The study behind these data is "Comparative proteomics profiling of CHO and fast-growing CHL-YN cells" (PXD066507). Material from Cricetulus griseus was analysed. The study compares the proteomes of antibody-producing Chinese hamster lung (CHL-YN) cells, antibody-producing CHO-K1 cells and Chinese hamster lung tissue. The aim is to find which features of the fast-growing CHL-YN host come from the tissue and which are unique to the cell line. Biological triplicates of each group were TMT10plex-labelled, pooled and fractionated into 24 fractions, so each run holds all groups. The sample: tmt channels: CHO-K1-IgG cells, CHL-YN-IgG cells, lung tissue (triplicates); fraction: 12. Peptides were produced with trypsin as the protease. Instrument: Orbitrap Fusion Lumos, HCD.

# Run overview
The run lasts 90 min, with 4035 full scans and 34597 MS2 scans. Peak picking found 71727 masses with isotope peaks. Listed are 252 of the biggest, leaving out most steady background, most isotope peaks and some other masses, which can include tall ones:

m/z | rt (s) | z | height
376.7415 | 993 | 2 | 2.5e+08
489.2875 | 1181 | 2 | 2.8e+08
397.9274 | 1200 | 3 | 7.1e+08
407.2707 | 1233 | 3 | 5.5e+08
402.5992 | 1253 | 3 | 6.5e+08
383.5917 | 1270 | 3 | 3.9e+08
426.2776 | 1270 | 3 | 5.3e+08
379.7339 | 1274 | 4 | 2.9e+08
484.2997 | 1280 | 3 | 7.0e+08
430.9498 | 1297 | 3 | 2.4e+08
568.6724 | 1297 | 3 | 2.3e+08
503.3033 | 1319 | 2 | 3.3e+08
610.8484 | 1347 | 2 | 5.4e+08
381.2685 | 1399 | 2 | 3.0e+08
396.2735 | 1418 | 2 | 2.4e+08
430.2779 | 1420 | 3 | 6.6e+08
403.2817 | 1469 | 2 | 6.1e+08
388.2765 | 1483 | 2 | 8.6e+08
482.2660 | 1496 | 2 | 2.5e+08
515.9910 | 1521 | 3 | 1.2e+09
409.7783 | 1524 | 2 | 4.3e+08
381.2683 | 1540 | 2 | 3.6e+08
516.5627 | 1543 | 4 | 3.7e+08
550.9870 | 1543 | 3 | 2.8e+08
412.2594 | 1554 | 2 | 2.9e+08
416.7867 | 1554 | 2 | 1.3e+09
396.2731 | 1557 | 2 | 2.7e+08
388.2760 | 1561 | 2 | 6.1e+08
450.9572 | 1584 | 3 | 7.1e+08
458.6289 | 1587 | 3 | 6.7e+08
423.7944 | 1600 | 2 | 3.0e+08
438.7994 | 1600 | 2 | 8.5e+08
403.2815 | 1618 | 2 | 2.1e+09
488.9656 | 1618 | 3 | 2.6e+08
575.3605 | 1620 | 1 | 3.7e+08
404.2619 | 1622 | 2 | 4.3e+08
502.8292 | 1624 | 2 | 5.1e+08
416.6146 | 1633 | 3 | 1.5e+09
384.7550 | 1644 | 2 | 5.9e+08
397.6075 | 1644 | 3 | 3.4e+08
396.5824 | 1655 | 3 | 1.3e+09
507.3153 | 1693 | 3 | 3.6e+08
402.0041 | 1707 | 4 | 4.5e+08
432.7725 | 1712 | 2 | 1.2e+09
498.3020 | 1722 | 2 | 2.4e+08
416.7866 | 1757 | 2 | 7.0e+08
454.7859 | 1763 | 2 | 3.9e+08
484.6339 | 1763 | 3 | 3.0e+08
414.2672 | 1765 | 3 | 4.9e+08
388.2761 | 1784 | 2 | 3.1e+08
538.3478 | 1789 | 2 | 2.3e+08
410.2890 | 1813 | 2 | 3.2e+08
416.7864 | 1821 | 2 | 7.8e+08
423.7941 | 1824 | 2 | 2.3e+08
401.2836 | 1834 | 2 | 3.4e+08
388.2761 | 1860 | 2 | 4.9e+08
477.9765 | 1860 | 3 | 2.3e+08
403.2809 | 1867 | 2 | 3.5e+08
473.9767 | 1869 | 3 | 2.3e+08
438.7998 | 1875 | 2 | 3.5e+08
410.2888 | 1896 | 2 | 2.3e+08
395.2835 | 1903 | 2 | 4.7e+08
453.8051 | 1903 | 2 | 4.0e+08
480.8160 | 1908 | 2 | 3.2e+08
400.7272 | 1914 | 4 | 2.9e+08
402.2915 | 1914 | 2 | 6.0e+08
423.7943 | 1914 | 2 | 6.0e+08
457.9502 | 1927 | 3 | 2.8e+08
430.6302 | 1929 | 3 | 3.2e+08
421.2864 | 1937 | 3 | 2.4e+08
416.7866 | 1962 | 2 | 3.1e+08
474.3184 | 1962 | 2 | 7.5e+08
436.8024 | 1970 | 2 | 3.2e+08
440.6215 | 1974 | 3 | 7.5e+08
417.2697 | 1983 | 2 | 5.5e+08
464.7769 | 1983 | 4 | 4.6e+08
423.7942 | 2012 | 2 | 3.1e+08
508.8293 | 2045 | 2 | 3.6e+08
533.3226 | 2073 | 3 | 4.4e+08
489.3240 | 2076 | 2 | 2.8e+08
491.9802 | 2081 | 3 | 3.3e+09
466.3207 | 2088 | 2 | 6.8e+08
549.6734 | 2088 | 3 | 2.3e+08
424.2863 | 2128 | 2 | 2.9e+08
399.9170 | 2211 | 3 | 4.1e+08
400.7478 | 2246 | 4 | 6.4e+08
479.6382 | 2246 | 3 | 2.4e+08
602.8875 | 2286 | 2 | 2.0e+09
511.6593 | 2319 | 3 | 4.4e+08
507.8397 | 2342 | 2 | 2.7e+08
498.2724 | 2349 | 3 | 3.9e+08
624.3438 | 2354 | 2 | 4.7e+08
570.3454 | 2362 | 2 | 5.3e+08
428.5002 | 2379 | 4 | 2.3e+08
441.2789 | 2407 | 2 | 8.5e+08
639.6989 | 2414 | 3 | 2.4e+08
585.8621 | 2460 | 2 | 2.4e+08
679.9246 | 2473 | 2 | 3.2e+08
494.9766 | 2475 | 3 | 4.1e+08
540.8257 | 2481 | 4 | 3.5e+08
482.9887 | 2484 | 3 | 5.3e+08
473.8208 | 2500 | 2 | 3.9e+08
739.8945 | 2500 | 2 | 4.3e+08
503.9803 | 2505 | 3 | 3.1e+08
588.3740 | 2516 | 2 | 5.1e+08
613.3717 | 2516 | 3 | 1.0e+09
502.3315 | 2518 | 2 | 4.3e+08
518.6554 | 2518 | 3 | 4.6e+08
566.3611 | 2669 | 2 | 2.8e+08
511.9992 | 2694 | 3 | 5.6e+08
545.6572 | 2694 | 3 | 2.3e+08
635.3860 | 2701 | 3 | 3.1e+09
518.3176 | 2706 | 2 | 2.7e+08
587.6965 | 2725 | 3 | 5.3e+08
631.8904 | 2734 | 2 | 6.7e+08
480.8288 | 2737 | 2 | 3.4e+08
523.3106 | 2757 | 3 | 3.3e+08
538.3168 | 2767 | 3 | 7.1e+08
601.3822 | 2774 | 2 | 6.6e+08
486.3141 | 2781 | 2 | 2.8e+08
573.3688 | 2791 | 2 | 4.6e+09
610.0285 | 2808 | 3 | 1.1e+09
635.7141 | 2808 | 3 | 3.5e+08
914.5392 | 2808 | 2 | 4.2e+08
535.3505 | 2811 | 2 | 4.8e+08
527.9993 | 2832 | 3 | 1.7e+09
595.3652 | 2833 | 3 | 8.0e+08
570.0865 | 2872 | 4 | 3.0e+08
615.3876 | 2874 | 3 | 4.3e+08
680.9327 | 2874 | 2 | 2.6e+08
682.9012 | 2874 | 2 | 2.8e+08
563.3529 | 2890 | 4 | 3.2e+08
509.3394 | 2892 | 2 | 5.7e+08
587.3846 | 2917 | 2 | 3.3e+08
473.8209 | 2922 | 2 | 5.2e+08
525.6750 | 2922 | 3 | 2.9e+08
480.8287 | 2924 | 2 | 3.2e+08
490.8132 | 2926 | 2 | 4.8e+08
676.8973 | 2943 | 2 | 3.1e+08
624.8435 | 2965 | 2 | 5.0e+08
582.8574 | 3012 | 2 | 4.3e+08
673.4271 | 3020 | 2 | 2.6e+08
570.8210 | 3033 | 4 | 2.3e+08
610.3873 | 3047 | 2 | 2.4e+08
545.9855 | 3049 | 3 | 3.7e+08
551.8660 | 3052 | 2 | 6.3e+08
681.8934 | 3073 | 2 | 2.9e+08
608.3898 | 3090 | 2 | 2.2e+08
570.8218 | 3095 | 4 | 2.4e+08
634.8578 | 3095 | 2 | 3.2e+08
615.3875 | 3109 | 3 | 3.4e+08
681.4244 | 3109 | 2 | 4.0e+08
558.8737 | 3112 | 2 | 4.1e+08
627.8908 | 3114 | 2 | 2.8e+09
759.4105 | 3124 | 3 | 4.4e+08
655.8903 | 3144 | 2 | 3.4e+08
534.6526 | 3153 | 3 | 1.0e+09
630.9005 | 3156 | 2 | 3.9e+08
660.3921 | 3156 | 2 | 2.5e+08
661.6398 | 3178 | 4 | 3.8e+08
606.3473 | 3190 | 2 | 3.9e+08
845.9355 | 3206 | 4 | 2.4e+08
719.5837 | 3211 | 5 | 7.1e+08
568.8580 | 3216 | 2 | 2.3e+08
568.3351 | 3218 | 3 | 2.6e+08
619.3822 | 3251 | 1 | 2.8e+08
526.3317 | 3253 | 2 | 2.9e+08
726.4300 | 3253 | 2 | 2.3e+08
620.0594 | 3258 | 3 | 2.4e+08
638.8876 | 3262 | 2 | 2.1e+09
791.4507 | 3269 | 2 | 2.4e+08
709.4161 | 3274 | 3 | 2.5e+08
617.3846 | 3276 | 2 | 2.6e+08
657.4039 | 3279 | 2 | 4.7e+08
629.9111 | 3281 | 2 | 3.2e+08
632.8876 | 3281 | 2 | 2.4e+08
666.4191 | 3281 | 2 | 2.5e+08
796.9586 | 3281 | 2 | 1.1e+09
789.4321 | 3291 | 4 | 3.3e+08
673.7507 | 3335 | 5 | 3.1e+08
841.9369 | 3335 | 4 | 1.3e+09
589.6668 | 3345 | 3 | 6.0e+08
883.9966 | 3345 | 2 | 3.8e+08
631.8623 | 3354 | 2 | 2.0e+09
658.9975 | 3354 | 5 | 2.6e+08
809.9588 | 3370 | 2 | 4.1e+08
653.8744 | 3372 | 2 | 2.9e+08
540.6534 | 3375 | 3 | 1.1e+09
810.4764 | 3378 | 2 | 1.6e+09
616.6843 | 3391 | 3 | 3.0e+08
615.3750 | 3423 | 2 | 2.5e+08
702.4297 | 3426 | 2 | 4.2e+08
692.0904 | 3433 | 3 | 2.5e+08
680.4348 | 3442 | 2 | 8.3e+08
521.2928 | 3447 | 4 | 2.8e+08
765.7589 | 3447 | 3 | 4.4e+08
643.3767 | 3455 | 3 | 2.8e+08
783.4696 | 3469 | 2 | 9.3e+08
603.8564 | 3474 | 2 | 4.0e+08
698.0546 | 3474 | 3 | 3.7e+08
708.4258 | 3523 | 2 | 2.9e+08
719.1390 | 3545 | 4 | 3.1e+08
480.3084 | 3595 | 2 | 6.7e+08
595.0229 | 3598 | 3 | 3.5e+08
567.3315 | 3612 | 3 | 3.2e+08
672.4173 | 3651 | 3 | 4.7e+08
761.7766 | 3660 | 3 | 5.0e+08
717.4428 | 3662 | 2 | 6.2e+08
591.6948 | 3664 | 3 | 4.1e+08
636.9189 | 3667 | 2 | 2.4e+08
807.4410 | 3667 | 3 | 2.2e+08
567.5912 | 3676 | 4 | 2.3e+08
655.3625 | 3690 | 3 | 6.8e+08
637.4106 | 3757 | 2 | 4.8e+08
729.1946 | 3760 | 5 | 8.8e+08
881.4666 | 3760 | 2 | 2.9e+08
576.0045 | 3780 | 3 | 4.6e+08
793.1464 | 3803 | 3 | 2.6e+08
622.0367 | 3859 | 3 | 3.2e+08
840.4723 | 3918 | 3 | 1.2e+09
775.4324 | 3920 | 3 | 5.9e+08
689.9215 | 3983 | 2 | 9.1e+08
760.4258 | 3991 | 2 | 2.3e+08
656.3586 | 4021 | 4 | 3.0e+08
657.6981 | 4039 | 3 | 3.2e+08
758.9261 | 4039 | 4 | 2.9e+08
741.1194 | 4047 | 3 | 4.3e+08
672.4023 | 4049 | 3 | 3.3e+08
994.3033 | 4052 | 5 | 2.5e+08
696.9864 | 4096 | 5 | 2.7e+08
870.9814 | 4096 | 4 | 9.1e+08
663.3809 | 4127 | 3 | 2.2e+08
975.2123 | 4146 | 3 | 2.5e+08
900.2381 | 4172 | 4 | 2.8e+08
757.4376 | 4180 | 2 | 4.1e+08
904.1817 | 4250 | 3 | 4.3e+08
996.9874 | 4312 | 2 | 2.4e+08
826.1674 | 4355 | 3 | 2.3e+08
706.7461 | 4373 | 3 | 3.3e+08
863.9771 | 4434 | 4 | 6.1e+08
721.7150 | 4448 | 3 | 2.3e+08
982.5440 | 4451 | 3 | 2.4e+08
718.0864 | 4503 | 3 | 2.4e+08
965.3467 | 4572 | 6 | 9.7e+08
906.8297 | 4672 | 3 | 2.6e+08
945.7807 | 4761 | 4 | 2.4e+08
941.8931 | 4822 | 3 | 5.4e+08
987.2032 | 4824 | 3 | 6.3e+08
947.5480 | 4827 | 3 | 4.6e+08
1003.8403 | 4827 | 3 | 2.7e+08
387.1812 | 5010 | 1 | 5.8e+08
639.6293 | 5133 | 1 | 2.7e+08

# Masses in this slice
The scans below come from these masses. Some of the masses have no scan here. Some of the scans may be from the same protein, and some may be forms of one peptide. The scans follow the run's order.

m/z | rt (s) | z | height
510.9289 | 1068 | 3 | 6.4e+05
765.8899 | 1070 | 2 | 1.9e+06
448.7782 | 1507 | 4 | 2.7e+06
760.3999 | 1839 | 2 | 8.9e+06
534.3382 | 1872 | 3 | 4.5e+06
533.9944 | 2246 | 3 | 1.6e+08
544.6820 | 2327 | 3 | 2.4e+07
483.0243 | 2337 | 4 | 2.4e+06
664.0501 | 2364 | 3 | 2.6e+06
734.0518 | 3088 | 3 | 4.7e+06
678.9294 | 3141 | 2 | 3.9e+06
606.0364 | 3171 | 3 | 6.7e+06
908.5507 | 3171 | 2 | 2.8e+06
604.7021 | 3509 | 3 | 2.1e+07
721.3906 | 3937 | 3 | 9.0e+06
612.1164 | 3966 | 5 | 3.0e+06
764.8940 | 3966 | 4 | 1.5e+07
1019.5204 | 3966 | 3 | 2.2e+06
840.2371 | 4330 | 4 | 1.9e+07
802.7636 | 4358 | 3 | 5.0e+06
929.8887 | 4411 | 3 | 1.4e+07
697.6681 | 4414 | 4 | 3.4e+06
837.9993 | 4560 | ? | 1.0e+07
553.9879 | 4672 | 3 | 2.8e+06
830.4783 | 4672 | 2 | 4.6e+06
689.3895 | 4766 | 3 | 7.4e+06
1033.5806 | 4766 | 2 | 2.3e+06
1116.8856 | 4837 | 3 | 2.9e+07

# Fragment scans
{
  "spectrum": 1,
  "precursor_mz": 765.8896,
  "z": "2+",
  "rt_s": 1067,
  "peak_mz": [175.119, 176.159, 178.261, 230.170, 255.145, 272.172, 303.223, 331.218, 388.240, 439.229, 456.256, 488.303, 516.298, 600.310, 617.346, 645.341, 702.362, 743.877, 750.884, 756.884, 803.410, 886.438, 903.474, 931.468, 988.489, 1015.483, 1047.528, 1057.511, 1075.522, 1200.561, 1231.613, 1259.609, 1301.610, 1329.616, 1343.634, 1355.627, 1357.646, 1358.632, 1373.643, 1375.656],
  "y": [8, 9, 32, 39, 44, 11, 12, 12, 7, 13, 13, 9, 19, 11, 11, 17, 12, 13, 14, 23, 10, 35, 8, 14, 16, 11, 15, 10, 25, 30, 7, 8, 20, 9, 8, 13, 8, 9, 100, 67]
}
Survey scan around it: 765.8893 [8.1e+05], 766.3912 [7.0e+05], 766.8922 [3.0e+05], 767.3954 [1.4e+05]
Top candidate: (+229.16)-TGQEGTQGSPSPR
How sure: 0.99
Could also be: none in contention
Identified fragments: 255.15 y2-NH3 | 230.17 tag ion | 886.44 y9 | 1200.56 y12 | 1075.52 b9 | 756.88 precursor-H2O(2+) | 516.30 b3 | 645.34 b4 | 988.49 b8 | 1047.53 a9 | 931.47 b7 | 456.26 y4 | 439.23 y4-NH3 | 331.22 b1 | 303.22 a1 | 702.36 b5 | 272.17 y2 | 617.35 a4 | 600.31 y6 | 1015.48 y10 | 1057.51 b9-H2O | 803.41 b6 | 488.30 a3 | 175.12 y1 | 1259.61 b11 | 903.47 a7 | 388.24 b2 | 1231.61 a11

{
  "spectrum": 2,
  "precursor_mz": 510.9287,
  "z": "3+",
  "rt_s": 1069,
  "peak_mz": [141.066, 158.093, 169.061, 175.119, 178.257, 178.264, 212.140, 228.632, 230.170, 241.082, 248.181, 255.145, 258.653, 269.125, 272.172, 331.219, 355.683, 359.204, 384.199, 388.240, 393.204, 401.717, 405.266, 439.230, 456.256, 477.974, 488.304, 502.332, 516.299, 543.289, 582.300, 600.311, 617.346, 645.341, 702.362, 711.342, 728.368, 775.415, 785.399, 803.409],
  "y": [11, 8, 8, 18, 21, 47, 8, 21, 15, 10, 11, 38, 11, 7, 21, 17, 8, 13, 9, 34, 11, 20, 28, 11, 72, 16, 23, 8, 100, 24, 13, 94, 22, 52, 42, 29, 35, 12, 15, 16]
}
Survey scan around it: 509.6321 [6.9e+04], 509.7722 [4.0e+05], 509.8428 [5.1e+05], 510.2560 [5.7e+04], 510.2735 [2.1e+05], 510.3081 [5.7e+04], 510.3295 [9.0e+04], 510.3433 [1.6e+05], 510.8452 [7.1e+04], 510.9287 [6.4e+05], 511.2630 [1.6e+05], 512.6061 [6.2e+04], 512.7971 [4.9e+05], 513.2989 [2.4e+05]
Same neutral mass as scan 1, at another charge and at about the same time. Shared peaks include that scan's b3, b4, b5, b6, y1, y2, y4 and y6.
Top candidate: (+229.16)-TGQEGTQGSPSPR
How sure: 0.99
Could also be: none in contention
Identified fragments: 516.30 b3 | 600.31 y6 | 456.26 y4 | 645.34 b4 | 702.36 b5 | 255.15 y2-NH3 | 728.37 y7 | 388.24 b2 | 711.34 y7-NH3 | 543.29 y5 | 488.30 a3 | 617.35 a4 | 272.17 y2 | 228.63 y4(2+) | 175.12 y1 | 331.22 b1 | 803.41 b6 | 230.17 tag ion | 785.40 b6-H2O | 359.20 y3 | 582.30 y6-H2O | 775.42 a6 | 439.23 y4-NH3 | 355.68 y7-H2O(2+) | 158.09 y1-NH3

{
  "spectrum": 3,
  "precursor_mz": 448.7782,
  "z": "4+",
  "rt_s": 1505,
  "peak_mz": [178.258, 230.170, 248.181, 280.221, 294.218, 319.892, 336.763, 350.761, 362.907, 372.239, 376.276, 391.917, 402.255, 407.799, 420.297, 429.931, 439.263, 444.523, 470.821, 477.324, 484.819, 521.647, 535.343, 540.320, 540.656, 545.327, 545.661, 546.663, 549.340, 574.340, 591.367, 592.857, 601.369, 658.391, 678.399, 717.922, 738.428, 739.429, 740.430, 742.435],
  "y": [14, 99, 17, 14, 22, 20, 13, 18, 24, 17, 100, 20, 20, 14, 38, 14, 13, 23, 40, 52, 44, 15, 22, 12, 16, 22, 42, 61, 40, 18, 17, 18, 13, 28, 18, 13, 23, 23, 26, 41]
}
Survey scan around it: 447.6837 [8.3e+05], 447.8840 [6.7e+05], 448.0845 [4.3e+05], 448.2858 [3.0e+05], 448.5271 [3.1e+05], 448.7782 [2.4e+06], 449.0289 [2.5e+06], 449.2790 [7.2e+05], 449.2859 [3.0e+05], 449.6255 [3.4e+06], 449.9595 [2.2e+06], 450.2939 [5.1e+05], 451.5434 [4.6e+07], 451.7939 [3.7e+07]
Top candidate: (+229.16)-K(+229.16)IREESNTK(+229.16)
How sure: 0.99
Could also be: none in contention
Identified fragments: 376.28 y1 | 230.17 tag ion | 477.32 y2 | 484.82 b4-NH3(2+) | 549.34 b5-NH3(2+) | 420.30 b3-NH3(2+) | 658.39 b7(2+) | 444.52 precursor-NH3(4+) | 294.22 b1(2+) | 592.86 b6-NH3(2+) | 574.34 y3-NH3 | 678.40 y4 | 350.76 b2(2+) | 591.37 y3 | 372.24 b5(3+) | 601.37 b6(2+) | 439.26 b7(3+)

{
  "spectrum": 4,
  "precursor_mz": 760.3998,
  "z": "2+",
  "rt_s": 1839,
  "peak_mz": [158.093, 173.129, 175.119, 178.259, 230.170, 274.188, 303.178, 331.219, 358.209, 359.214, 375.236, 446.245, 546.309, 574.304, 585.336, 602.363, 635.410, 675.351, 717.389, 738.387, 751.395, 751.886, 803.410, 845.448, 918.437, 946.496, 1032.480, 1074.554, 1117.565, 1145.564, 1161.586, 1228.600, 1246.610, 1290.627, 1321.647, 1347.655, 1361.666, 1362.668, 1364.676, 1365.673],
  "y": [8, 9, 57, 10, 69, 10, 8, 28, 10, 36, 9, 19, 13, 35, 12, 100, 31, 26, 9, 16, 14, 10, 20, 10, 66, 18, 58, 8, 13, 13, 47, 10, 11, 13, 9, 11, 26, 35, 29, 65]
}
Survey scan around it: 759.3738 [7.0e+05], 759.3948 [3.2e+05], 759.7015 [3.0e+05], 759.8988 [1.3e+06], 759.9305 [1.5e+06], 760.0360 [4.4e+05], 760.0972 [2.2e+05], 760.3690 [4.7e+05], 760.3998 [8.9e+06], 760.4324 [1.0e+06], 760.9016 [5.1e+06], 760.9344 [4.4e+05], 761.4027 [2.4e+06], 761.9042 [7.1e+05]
Top candidate: (+229.16)-ESQTQDNITVR
How sure: 0.99
Could also be: none in contention
Identified fragments: 602.36 y5 | 230.17 tag ion | 918.44 b6 | 1032.48 b7 | 175.12 y1 | 1161.59 y10 | 359.21 b1 | 574.30 b3 | 331.22 a1 | 675.35 b4 | 803.41 b5 | 446.25 b2 | 946.50 y8 | 751.40 precursor-H2O(2+) | 1117.57 a8 | 546.31 a3 | 1145.56 b8 | 585.34 y5-NH3 | 1246.61 b9 | 358.21 y3-NH3 | 1228.60 b9-H2O | 845.45 y7 | 274.19 y2 | 751.89 precursor-NH3(2+) | 375.24 y3 | 717.39 y6 | 1074.55 y9 | 158.09 y1-NH3

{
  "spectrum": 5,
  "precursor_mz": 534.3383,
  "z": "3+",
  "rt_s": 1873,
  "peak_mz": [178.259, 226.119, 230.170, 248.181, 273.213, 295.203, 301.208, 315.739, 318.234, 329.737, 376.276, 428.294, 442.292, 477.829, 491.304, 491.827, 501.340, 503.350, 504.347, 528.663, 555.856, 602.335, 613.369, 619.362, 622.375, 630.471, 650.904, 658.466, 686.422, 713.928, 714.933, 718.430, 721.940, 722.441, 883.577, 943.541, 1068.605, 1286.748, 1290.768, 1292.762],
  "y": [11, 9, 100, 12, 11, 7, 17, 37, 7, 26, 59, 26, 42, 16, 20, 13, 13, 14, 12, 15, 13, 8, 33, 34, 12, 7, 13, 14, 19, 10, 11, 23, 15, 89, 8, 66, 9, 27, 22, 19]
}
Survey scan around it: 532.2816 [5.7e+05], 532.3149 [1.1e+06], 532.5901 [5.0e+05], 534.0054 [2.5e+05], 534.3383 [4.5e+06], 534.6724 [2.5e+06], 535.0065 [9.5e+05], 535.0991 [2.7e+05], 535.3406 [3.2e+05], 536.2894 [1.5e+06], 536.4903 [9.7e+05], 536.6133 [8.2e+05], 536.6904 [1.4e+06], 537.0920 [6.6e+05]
Top candidate: (+229.16)-AK(+229.16)PQVQDK(+229.16)
How sure: 0.99
Could also be: none in contention
Identified fragments: 230.17 tag ion | 943.54 y6 | 376.28 y1 | 442.29 b4(2+) | 619.36 y3 | 613.37 b7(2+) | 329.74 b2(2+) | 718.43 y4 | 491.30 y2 | 301.21 b1 | 528.66 precursor-NH3(3+) | 658.47 b2 | 491.83 b5(2+) | 650.90 y7(2+) | 555.86 b6(2+) | 273.21 a1 | 226.12 int. PQ | 602.34 y3-NH3 | 883.58 b4 | 630.47 a2

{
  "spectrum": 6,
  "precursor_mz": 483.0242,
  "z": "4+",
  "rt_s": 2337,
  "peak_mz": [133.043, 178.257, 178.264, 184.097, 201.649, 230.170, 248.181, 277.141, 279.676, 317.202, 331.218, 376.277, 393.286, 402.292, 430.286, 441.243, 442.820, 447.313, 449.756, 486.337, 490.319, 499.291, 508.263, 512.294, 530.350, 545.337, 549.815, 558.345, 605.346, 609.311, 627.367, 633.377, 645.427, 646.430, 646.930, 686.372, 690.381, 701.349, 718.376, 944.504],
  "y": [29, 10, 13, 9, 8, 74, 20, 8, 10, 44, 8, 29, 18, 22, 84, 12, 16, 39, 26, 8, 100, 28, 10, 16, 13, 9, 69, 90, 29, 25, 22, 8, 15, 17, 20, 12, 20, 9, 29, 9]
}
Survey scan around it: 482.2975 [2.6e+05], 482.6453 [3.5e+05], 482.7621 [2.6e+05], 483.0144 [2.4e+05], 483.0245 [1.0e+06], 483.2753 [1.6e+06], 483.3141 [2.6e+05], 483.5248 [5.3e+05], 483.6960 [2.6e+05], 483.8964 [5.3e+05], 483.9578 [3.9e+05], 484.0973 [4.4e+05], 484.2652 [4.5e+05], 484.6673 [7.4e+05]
Top candidate: (+229.16)-SIQC(+57.02)LTVHRN(+0.98)GGK(+229.16)
How sure: 0.99
Could also be: none in contention
Identified fragments: 490.32 y3 | 558.35 b3 | 430.29 b2 | 230.17 tag ion | 549.82 y8(2+) | 317.20 b1 | 718.38 b4 | 376.28 y1 | 605.35 y4 | 133.04 imm. C(cam) | 499.29 y7(2+) | 449.76 y6(2+) | 402.29 a2 | 690.38 a4 | 530.35 a3 | 686.37 y10(2+) | 441.24 y6-NH3(2+) | 508.26 int. VHRN(+0.98) | 701.35 b4-NH3

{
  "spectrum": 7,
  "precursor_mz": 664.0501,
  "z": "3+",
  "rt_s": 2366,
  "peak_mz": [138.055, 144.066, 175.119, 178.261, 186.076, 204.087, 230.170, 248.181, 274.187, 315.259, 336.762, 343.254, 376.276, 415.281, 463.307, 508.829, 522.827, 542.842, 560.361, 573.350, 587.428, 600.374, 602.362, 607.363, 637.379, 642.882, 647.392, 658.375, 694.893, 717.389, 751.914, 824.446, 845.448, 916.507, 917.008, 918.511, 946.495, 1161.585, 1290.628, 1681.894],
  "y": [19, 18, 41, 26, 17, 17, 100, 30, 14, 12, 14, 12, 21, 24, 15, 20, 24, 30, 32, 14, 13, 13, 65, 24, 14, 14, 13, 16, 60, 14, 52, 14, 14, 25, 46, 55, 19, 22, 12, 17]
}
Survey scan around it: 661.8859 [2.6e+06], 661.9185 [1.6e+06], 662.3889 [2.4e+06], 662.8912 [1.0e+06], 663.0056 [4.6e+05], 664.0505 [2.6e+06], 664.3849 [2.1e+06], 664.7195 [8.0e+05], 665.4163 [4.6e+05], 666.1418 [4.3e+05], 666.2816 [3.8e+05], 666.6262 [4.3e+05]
Relative to scan 4, this peptide measures about 470.34 Da heavier. Recurring here: that scan's y1, y2, y5, y6, y7, y8 and y10.
Top candidate: (+229.16)-LK(+229.16)ESQTQDNITVR
How sure: 0.99
Could also be: none in contention
Identified fragments: 230.17 tag ion | 602.36 y5 | 694.89 b8(2+) | 751.91 b9(2+) | 175.12 y1 | 415.28 b3(2+) | 522.83 b5(2+) | 1161.59 y10 | 946.50 y8 | 658.38 precursor-NH3(3+) | 845.45 y7 | 717.39 y6 | 274.19 y2 | 824.45 y12(2+) | 637.38 b7(2+) | 573.35 b6(2+) | 1290.63 y11 | 343.25 b1 | 315.26 a1

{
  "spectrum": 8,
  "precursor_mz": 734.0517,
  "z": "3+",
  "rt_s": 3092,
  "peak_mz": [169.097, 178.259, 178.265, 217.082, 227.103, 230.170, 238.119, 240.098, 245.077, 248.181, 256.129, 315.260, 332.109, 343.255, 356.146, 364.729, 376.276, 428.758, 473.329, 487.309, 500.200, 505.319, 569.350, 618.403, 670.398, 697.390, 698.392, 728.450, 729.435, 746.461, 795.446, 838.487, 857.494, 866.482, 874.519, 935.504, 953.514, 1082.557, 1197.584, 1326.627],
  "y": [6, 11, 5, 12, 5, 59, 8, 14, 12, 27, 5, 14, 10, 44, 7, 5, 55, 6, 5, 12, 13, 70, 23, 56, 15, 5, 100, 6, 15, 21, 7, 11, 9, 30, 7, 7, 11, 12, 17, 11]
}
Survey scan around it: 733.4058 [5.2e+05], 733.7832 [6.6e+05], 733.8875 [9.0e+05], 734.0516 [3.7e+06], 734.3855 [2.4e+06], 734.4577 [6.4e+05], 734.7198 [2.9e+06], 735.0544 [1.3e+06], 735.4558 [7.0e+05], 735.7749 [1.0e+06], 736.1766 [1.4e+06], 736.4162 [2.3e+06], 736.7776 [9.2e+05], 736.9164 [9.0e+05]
Top candidate: (+229.16)-LPEEPASEDEQQLEK(+229.16)
How sure: 0.99
Could also be: none in contention
Identified fragments: 698.39 b4 | 505.32 y2 | 230.17 tag ion | 618.40 y3 | 376.28 y1 | 343.26 b1 | 866.48 b6 | 569.35 b3 | 746.46 y4 | 1197.58 b9 | 670.40 a4 | 729.44 y4-NH3 | 315.26 a1 | 500.20 int. PASED | 487.31 y2-H2O | 1082.56 b8 | 217.08 int. SE | 245.08 int. ED | 1326.63 b10 | 953.51 b7 | 838.49 a6 | 332.11 int. SED | 857.49 y5-NH3 | 238.12 int. PAS-H2O | 935.50 b7-H2O | 356.15 int. PEE | 795.45 b5 | 874.52 y5 | 169.10 int. PA | 428.76 y5-H2O(2+) | 728.45 y4-H2O | 227.10 int. PE | 256.13 int. PAS | 364.73 y4-H2O(2+)

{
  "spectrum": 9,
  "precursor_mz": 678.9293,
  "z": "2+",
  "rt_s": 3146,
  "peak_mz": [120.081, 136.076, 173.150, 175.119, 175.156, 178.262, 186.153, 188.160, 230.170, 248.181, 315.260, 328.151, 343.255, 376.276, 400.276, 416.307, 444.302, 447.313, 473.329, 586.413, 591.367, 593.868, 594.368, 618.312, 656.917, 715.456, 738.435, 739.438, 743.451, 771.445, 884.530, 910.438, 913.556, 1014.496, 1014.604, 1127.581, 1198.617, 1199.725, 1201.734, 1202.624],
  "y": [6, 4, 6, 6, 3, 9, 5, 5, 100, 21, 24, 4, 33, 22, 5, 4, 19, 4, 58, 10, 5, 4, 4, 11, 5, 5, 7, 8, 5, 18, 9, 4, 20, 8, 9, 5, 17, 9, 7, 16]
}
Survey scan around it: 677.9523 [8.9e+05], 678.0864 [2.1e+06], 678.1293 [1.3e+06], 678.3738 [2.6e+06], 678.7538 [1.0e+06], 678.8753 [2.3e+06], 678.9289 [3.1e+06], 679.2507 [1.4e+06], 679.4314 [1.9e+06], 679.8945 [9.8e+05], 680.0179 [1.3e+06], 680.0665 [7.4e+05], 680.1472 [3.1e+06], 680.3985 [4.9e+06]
Top candidate: (+229.16)-ITPTELPK(+229.16)
How sure: 0.99
Could also be: none in contention
Identified fragments: 230.17 tag ion | 473.33 y2 | 343.26 b1 | 315.26 a1 | 376.28 y1 | 913.56 y6 | 444.30 b2 | 771.45 b5 | 586.41 y3 | 884.53 b6 | 1014.60 y7 | 743.45 a5 | 715.46 y4 | 328.15 int. PTE | 416.31 a2

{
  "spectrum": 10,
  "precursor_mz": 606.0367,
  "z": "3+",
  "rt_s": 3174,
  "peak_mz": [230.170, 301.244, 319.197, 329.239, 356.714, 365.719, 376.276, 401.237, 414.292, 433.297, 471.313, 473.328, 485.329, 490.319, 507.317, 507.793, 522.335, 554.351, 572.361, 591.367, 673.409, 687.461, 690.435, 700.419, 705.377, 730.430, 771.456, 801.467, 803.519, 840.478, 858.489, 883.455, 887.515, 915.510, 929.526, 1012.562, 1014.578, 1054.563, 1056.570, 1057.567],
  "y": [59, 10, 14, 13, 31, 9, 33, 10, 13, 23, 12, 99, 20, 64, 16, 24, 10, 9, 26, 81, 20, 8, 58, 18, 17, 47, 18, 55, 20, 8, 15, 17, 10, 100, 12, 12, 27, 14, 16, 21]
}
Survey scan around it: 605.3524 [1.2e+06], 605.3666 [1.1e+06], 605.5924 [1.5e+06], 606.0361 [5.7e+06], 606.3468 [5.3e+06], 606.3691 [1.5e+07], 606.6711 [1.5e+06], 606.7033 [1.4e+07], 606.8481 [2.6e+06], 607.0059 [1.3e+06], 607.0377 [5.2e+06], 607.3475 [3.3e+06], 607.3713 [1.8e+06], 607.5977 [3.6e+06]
Top candidate: (+229.16)-LQTQASATVTIPK(+229.16)
How sure: 0.99
Could also be: none in contention
Identified fragments: 473.33 y2 | 230.17 tag ion | 376.28 y1 | 572.36 b3 | 771.46 b5 | 700.42 b4 | 858.49 b6 | 929.53 b7 | 471.31 b2 | 1012.56 b8-H2O | 554.35 b3-H2O | 687.46 y4 | 840.48 b6-H2O

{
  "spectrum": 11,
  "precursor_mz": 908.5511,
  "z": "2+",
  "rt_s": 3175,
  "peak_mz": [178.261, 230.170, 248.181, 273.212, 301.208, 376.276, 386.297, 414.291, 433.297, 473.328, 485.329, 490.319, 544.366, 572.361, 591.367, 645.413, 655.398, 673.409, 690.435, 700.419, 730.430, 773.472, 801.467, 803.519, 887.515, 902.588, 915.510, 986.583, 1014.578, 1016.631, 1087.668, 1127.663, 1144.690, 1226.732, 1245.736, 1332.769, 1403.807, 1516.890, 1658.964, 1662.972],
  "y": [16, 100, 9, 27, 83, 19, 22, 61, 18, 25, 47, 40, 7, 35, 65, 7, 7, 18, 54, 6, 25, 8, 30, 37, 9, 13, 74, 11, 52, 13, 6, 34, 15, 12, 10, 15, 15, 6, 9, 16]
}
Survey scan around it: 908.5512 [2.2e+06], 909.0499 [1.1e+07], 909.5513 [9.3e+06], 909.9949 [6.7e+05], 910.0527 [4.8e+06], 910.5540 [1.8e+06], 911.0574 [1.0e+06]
Same neutral mass as scan 10, at another charge and at about the same time. The peaks in common include scan 10's b3, b4, y1 and y2.
Top candidate: (+229.16)-LQTQASATVTIPK(+229.16)
How sure: 0.90
Could also be: none in contention
Identified fragments: 230.17 tag ion | 572.36 b3 | 473.33 y2 | 376.28 y1 | 1226.73 y10-H2O | 544.37 a3 | 700.42 b4
Likely interfering peptide: (+229.16)-AIASTGANVIVTGGK(+229.16) (2+), giving 414.29 b2 | 433.30 y2 | 485.33 b3 | 490.32 y3 | 591.37 y4 | 673.41 b5 | 690.44 y5 | 730.43 b6 | 801.47 b7 | 803.52 y6 | 902.59 y7 | 915.51 b8 | 1014.58 b9 | 1016.63 y8 | 1087.67 y9 | 1127.66 b10 | 1144.69 y10 | 1245.74 y11 | 1332.77 y12 | 1403.81 y13 | 1516.89 y14

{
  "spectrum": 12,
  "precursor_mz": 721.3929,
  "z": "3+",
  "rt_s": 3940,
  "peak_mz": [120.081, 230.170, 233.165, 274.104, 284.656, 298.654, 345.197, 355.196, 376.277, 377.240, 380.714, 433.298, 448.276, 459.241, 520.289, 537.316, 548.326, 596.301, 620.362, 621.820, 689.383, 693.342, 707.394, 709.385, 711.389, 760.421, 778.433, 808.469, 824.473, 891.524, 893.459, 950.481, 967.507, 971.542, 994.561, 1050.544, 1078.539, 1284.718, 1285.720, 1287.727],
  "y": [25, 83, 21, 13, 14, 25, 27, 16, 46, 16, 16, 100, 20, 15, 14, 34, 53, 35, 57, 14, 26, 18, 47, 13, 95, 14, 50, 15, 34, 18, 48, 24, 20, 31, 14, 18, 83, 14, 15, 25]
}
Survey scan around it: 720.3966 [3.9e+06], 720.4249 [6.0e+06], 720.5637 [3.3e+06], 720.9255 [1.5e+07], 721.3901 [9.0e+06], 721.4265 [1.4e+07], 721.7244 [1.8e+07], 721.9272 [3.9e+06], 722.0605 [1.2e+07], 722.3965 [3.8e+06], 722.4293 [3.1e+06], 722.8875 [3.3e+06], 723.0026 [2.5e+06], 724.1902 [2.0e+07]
Top candidate: (+229.16)-FATASADGQIFIYDGK(+229.16)
How sure: 0.99
Could also be: none in contention
Identified fragments: 433.30 y2 | 711.39 y4 | 1078.54 b9 | 230.17 tag ion | 620.36 b4 | 548.33 y3 | 778.43 b6 | 893.46 b7 | 707.39 b5 | 376.28 y1 | 824.47 y5 | 971.54 y6 | 689.38 b5-H2O | 120.08 imm. F | 950.48 b8 | 448.28 b2 | 1050.54 a9 | 377.24 b1 | 760.42 b6-H2O | 274.10 int. SAD
Likely interfering peptide: (+229.16)-DNHLLGTFDLTGIPPAPR (3+), giving 459.24 b2 | 537.32 y5 | 596.30 b3 | 709.39 b4 | 808.47 y8

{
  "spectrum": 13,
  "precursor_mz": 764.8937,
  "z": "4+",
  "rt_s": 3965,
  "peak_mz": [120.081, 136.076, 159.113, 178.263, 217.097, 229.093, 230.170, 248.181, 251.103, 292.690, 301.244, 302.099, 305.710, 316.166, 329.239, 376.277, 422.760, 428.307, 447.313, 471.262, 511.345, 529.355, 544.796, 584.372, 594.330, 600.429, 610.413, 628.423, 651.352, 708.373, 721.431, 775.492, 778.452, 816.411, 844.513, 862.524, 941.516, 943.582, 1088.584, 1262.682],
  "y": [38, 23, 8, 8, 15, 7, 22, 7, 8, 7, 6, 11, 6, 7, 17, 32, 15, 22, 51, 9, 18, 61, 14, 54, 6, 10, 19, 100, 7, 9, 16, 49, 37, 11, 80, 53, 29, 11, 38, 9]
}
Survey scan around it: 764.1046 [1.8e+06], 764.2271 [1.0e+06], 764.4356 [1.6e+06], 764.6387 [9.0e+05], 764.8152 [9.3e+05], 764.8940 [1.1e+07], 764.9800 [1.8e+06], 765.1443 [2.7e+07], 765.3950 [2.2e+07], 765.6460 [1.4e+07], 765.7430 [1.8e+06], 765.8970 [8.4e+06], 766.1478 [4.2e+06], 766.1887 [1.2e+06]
Top candidate: (+229.16)-VVTVFSVADDYSENNVFYGHHAK(+229.16)
How sure: 0.99
Could also be: none in contention
Identified fragments: 628.42 b4 | 844.51 b6-H2O | 529.36 b3 | 584.37 y3 | 862.52 b6 | 447.31 y2 | 775.49 b5 | 1088.58 y7 | 120.08 imm. F | 778.45 y5 | 376.28 y1 | 941.52 y6 | 136.08 imm. Y | 230.17 tag ion | 428.31 b2 | 610.41 b4-H2O | 511.35 b3-H2O | 329.24 b1 | 721.43 y4 | 544.80 y7(2+) | 302.10 int. ADD | 816.41 y12(2+) | 943.58 b7-H2O | 600.43 a4 | 708.37 y10(2+) | 1262.68 b10 | 471.26 y6(2+) | 251.10 int. YS | 292.69 y3(2+) | 651.35 y9(2+) | 229.09 int. NN | 594.33 y8(2+) | 301.24 a1

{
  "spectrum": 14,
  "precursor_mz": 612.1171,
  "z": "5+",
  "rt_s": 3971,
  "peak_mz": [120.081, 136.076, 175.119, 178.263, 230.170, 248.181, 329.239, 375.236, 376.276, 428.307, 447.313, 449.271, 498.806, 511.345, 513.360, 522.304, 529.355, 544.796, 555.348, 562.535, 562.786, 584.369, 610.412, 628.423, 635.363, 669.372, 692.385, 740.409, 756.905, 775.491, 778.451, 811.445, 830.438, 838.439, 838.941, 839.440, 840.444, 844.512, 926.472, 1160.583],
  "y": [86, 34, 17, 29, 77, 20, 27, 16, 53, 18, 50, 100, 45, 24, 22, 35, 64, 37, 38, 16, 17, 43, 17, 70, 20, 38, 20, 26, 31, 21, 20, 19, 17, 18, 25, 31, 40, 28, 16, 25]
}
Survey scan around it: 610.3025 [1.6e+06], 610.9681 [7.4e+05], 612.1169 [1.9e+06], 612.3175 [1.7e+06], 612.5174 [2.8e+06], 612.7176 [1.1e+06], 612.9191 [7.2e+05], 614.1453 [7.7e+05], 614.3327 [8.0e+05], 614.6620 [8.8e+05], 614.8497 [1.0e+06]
Same neutral mass as scan 13, at another charge and at about the same time. Recurring here: that scan's b3, b4, b5, y1, y2, y3, y5 and y7(2+).
Top candidate: (+229.16)-VVTVFSVADDYSENNVFYGHHAK(+229.16)
How sure: 0.90
Could also be: none in contention
Identified fragments: 120.08 imm. F | 230.17 tag ion | 628.42 b4 | 529.36 b3 | 376.28 y1 | 447.31 y2 | 584.37 y3 | 544.80 y7(2+) | 136.08 imm. Y | 844.51 b6-H2O | 329.24 b1 | 511.35 b3-H2O | 775.49 b5 | 778.45 y5 | 428.31 b2 | 610.41 b4-H2O

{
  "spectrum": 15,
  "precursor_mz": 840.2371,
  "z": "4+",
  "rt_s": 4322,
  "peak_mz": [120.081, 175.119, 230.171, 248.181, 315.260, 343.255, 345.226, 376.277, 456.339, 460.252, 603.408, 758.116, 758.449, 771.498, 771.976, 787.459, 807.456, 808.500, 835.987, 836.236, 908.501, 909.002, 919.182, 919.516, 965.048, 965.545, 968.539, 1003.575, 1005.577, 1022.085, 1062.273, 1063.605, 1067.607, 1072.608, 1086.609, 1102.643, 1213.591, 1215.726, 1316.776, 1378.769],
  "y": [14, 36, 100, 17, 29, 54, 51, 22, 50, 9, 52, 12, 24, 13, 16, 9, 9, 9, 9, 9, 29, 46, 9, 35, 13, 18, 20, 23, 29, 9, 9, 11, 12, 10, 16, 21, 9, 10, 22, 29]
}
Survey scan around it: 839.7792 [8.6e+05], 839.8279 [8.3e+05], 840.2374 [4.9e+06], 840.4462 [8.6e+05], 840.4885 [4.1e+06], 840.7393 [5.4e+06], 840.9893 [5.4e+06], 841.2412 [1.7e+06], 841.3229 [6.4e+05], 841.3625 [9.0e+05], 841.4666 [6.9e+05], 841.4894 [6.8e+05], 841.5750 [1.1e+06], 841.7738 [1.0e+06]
Top candidate: (+229.16)-IIFPAAEDK(+229.16)EQDLITIVGK(+229.16)EDAVR
How sure: 0.99
Could also be: none in contention
Identified fragments: 230.17 tag ion | 343.26 b1 | 603.41 b3 | 345.23 y3 | 456.34 b2 | 909.00 b12(2+) 13C | 175.12 y1 | 315.26 a1 | 908.50 b12(2+) | 758.45 y16(3+) 13C | 1003.58 y7 | 1316.78 y10 | 1102.64 y8 | 965.55 b13(2+) 13C | 1086.61 b8 | 771.98 y12(2+) | 120.08 imm. F | 771.50 b5 | 965.05 b13(2+) | 758.12 y16(3+) | 1215.73 y9 | 919.18 y21(3+) | 460.25 y4 | 835.99 precursor-NH3(4+) | 836.24 precursor-NH3(4+) 13C

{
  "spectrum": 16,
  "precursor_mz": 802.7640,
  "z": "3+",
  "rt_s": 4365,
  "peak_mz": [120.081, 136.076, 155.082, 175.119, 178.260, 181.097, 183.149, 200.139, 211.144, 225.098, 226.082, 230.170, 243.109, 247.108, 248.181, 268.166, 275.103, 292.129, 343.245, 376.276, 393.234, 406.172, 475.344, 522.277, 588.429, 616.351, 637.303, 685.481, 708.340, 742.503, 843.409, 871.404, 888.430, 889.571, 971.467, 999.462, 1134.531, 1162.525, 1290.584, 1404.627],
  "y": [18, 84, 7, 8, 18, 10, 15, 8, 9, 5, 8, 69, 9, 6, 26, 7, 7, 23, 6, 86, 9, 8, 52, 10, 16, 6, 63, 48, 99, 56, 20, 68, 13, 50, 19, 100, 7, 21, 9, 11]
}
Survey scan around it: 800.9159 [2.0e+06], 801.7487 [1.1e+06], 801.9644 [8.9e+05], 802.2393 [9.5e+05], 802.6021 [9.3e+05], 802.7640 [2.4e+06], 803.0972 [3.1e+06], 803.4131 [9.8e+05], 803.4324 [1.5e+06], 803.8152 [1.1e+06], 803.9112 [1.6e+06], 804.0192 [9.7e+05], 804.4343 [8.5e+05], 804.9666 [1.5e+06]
Top candidate: (+229.16)-YEDAYQYQNIFGPLVK(+229.16)
How sure: 0.99
Could also be: none in contention
Identified fragments: 999.46 b6 | 708.34 b4 | 376.28 y1 | 136.08 imm. Y | 230.17 tag ion | 871.40 b5 | 637.30 b3 | 742.50 y5 | 475.34 y2 | 889.57 y6 | 685.48 y4 | 292.13 int. YQ | 1162.53 b7 | 843.41 a5 | 971.47 a6 | 120.08 imm. F | 588.43 y3 | 183.15 int. PL-CO | 1404.63 b9 | 522.28 b2 | 243.11 int. QN | 211.14 int. PL | 1290.58 b8 | 393.23 b1 | 406.17 int. YQN | 155.08 int. GP | 268.17 int. GPL | 1134.53 a7 | 343.25 y4(2+)

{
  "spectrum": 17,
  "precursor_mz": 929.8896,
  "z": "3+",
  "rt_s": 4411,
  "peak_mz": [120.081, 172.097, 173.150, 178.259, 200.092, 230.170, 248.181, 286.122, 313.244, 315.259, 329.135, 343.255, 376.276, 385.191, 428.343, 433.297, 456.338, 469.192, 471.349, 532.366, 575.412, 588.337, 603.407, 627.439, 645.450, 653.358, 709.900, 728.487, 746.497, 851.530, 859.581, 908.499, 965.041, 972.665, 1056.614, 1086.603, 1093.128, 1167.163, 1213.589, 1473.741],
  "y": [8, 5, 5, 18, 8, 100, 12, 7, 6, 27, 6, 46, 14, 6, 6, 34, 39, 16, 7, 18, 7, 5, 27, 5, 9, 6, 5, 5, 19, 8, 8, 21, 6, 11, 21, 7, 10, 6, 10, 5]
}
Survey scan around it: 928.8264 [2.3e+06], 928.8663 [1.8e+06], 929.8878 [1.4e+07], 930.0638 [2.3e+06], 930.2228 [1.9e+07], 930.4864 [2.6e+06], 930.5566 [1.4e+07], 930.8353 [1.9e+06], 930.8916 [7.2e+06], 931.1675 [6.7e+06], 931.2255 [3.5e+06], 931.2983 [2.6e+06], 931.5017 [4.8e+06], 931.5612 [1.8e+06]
Relative to scan 15, this peptide measures about 570.27 Da lighter. Recurring here: that scan's b1, b2, b3, b8, b12(2+) and b13(2+). Shifted by that mass: that scan's y7 to 433.30 (y2 here), y8 to 532.37 (y3 here), y9 to 645.45 (y4 here), y10 to 746.50 (y5 here).
Top candidate: (+229.16)-IIFPAAEDK(+229.16)EQDLITIVGK(+229.16)
How sure: 0.99
Could also be: none in contention
Identified fragments: 230.17 tag ion | 343.26 b1 | 456.34 b2 | 433.30 y2 | 315.26 a1 | 603.41 b3 | 908.50 b12(2+) | 746.50 y5 | 532.37 y3 | 376.28 y1 | 972.67 y7 | 1093.13 y16(2+) | 645.45 y4 | 120.08 imm. F | 851.53 y11(2+) | 859.58 y6 | 1086.60 b8 | 575.41 a3 | 965.04 b13(2+) | 428.34 a2 | 627.44 y4-H2O | 728.49 y5-H2O

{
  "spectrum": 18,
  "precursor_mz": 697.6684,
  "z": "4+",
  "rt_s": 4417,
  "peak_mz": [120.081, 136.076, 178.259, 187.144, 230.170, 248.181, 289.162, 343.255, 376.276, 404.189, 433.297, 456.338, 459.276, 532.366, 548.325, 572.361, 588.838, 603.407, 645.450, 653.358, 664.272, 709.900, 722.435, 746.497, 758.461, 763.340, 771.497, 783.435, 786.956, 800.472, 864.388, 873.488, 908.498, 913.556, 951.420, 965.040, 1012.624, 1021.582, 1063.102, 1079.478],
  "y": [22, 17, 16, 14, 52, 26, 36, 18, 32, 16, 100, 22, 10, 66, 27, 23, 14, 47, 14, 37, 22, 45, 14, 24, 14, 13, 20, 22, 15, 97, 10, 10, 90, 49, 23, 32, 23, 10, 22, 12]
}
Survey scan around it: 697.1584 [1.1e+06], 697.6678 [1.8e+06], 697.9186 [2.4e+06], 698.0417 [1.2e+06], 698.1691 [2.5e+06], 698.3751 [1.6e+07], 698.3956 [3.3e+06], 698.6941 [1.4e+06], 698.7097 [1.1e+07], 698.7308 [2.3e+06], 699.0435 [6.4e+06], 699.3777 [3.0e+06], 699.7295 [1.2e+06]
Same neutral mass as scan 17, in a different charge state and at about the same time. The peaks in common include scan 17's b3, b12(2+), b13(2+), y1, y2, y3, y4 and y5.
Top candidate: (+229.16)-IIFPAAEDK(+229.16)EQDLITIVGK(+229.16)
How sure: 0.99
Could also be: none in contention
Identified fragments: 433.30 y2 | 908.50 b12(2+) | 532.37 y3 | 230.17 tag ion | 603.41 b3 | 376.28 y1 | 965.04 b13(2+) | 746.50 y5 | 1063.10 b15-H2O(2+) | 456.34 b2 | 120.08 imm. F | 771.50 b5 | 343.26 b1 | 786.96 b10(2+) | 645.45 y4 | 722.44 b9(2+) | 1021.58 b14(2+)

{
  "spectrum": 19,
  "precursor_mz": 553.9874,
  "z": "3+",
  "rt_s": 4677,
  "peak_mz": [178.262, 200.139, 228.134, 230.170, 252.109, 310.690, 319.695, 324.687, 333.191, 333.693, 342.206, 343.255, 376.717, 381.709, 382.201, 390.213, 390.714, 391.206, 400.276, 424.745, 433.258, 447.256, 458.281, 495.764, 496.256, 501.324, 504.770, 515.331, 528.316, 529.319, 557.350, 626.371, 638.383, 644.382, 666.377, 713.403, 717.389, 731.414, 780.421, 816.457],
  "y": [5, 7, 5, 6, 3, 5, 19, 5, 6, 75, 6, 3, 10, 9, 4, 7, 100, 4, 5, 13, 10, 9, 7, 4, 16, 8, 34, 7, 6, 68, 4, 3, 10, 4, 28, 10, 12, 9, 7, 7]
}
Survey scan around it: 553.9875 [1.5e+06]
Top candidate: (+229.16)-DIVSSIVSDLNIR
How sure: 0.90
Could also be: none in contention
Identified fragments: 717.39 y6 | 713.40 b5-H2O | 731.41 b5 | 458.28 b2 | 515.33 y4 | 816.46 y7 | 230.17 tag ion | 644.38 b4 | 557.35 b3 | 626.37 b4-H2O

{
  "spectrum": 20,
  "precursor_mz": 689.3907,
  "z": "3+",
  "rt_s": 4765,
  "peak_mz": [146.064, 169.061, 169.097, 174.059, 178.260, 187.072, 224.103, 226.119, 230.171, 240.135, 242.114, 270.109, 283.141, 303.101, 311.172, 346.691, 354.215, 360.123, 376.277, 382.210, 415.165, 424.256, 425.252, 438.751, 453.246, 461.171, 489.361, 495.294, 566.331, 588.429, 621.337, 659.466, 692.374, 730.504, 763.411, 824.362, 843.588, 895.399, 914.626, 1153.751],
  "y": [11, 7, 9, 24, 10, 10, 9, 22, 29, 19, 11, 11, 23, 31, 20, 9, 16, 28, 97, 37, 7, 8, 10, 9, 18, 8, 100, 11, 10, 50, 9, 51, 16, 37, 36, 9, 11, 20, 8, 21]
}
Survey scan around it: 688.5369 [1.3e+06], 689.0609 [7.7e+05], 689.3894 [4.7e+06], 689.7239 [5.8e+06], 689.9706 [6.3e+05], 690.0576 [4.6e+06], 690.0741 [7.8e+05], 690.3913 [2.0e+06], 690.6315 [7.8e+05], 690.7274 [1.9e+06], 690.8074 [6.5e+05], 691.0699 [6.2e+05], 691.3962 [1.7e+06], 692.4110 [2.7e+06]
Top candidate: (+42.01)-MEGTPQGVAPAAALAAVLK(+229.16)
How sure: 0.99
Could also be: none in contention
Identified fragments: 489.36 y2 | 376.28 y1 | 659.47 y4 | 588.43 y3 | 730.50 y5 | 382.21 int. PQGV | 303.10 b2 | 230.17 tag ion | 360.12 b3 | 174.06 b1 | 283.14 int. PQG | 226.12 int. PQ | 1153.75 y10 | 311.17 int. APAA | 895.40 b9-H2O | 240.14 int. APA | 453.25 int. PQGVA | 495.29 int. PAAALA | 843.59 y6 | 146.06 a1 | 187.07 int. EG | 824.36 b8-H2O | 169.10 int. AP | 424.26 int. PAAAL | 914.63 y7 | 461.17 b4 | 169.06 int. EG-H2O

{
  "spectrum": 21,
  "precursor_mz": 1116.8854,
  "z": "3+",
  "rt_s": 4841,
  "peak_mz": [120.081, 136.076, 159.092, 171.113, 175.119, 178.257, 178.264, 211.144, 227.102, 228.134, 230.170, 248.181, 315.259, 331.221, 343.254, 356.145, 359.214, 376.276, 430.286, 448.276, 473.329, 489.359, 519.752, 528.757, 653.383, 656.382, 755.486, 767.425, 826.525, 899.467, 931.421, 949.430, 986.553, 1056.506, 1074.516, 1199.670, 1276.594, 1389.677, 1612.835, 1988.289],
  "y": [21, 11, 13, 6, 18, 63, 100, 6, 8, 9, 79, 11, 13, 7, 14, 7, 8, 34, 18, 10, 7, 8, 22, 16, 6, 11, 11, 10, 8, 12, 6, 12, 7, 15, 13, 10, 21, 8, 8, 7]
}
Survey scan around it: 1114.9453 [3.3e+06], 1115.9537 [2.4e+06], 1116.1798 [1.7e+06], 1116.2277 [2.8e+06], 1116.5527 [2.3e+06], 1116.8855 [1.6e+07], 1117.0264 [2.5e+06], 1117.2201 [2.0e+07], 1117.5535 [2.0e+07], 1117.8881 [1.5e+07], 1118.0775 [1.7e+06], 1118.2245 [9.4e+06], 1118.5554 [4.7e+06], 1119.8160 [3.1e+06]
Top candidate: (+229.16)-SLPEDDTSMAILSMLQDMNFINNYK(+229.16)
How sure: 0.90
Could also be: none in contention
Identified fragments: 230.17 tag ion | 376.28 y1 | 120.08 imm. F | 1276.59 b10 | 430.29 b2 | 1056.51 b8-H2O | 1074.52 b8 | 656.38 b4 | 136.08 imm. Y | 767.43 y4 | 1389.68 b11 | 653.38 y3

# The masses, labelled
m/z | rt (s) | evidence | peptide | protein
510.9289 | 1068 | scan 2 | (+229.16)-TGQEGTQGSPSPR | Col6a5
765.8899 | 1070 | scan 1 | (+229.16)-TGQEGTQGSPSPR | Col6a5
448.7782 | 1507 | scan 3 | (+229.16)-K(+229.16)IREESNTK(+229.16) | Hdlbp
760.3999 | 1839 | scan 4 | (+229.16)-ESQTQDNITVR | Upf1
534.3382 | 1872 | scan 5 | (+229.16)-AK(+229.16)PQVQDK(+229.16) | Itsn1
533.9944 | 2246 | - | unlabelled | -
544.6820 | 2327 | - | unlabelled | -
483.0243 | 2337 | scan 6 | (+229.16)-SIQC(+57.02)LTVHRN(+0.98)GGK(+229.16) | Wdr1
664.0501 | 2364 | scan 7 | (+229.16)-LK(+229.16)ESQTQDNITVR | Upf1
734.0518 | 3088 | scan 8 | (+229.16)-LPEEPASEDEQQLEK(+229.16) | Itsn1
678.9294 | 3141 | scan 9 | (+229.16)-ITPTELPK(+229.16) | Itsn1
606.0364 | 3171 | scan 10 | (+229.16)-LQTQASATVTIPK(+229.16) | Hdlbp
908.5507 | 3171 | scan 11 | (+229.16)-LQTQASATVTIPK(+229.16) | Hdlbp
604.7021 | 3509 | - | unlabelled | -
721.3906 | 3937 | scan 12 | (+229.16)-FATASADGQIFIYDGK(+229.16) | Wdr1
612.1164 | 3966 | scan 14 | (+229.16)-VVTVFSVADDYSENNVFYGHHAK(+229.16) | Wdr1
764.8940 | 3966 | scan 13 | (+229.16)-VVTVFSVADDYSENNVFYGHHAK(+229.16) | Wdr1
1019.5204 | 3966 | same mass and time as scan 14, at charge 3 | (+229.16)-VVTVFSVADDYSENNVFYGHHAK(+229.16) | Wdr1
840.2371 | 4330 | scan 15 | (+229.16)-IIFPAAEDK(+229.16)EQDLITIVGK(+229.16)EDAVR | Hdlbp
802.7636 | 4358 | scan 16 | (+229.16)-YEDAYQYQNIFGPLVK(+229.16) | Upf1
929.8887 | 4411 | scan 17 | (+229.16)-IIFPAAEDK(+229.16)EQDLITIVGK(+229.16) | Hdlbp
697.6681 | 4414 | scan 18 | (+229.16)-IIFPAAEDK(+229.16)EQDLITIVGK(+229.16) | Hdlbp
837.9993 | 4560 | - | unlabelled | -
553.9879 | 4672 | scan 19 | (+229.16)-DIVSSIVSDLNIR | Col6a5
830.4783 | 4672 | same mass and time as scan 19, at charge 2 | (+229.16)-DIVSSIVSDLNIR | Col6a5
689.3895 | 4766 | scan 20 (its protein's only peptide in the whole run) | (+42.01)-MEGTPQGVAPAAALAAVLK(+229.16) | Dhps (rests on one peptide)
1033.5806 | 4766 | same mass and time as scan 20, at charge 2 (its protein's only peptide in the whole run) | (+42.01)-MEGTPQGVAPAAALAAVLK(+229.16) | Dhps (rests on one peptide)
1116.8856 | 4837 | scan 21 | (+229.16)-SLPEDDTSMAILSMLQDMNFINNYK(+229.16) | Pde2a

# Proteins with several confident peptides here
- Scans 1, 2 and 19: 2 peptides of Collagen alpha-5(VI) chain (Col6a5, A0A9J7K716). These scans cover residues 1577-1589 and 1817-1829 of its 2675 residues.
- Scans 3, 10, 11, 15, 17 and 18: 4 peptides of Vigilin (Hdlbp, G3H4V0). These scans cover residues 147-159, 606-614 and 761-784 of its 1268 residues.
- Scans 4, 7 and 16: 3 peptides of Regulator of nonsense transcripts 1 (Upf1, A0A9J7F8A5). These scans cover residues 291-306 and 315-327 of its 1131 residues.
- Scans 5, 8 and 9: 3 peptides of Intersectin-1 (Itsn1, A0A8C2LR69). These scans cover residues 329-343, 695-702 and 1141-1148 of its 1719 residues.
- Scans 6, 12, 13 and 14: 3 peptides of WD repeat-containing protein 1 (Wdr1, A0A9J7EYX9). These scans cover residues 204-219, 322-334 and 512-534 of its 606 residues.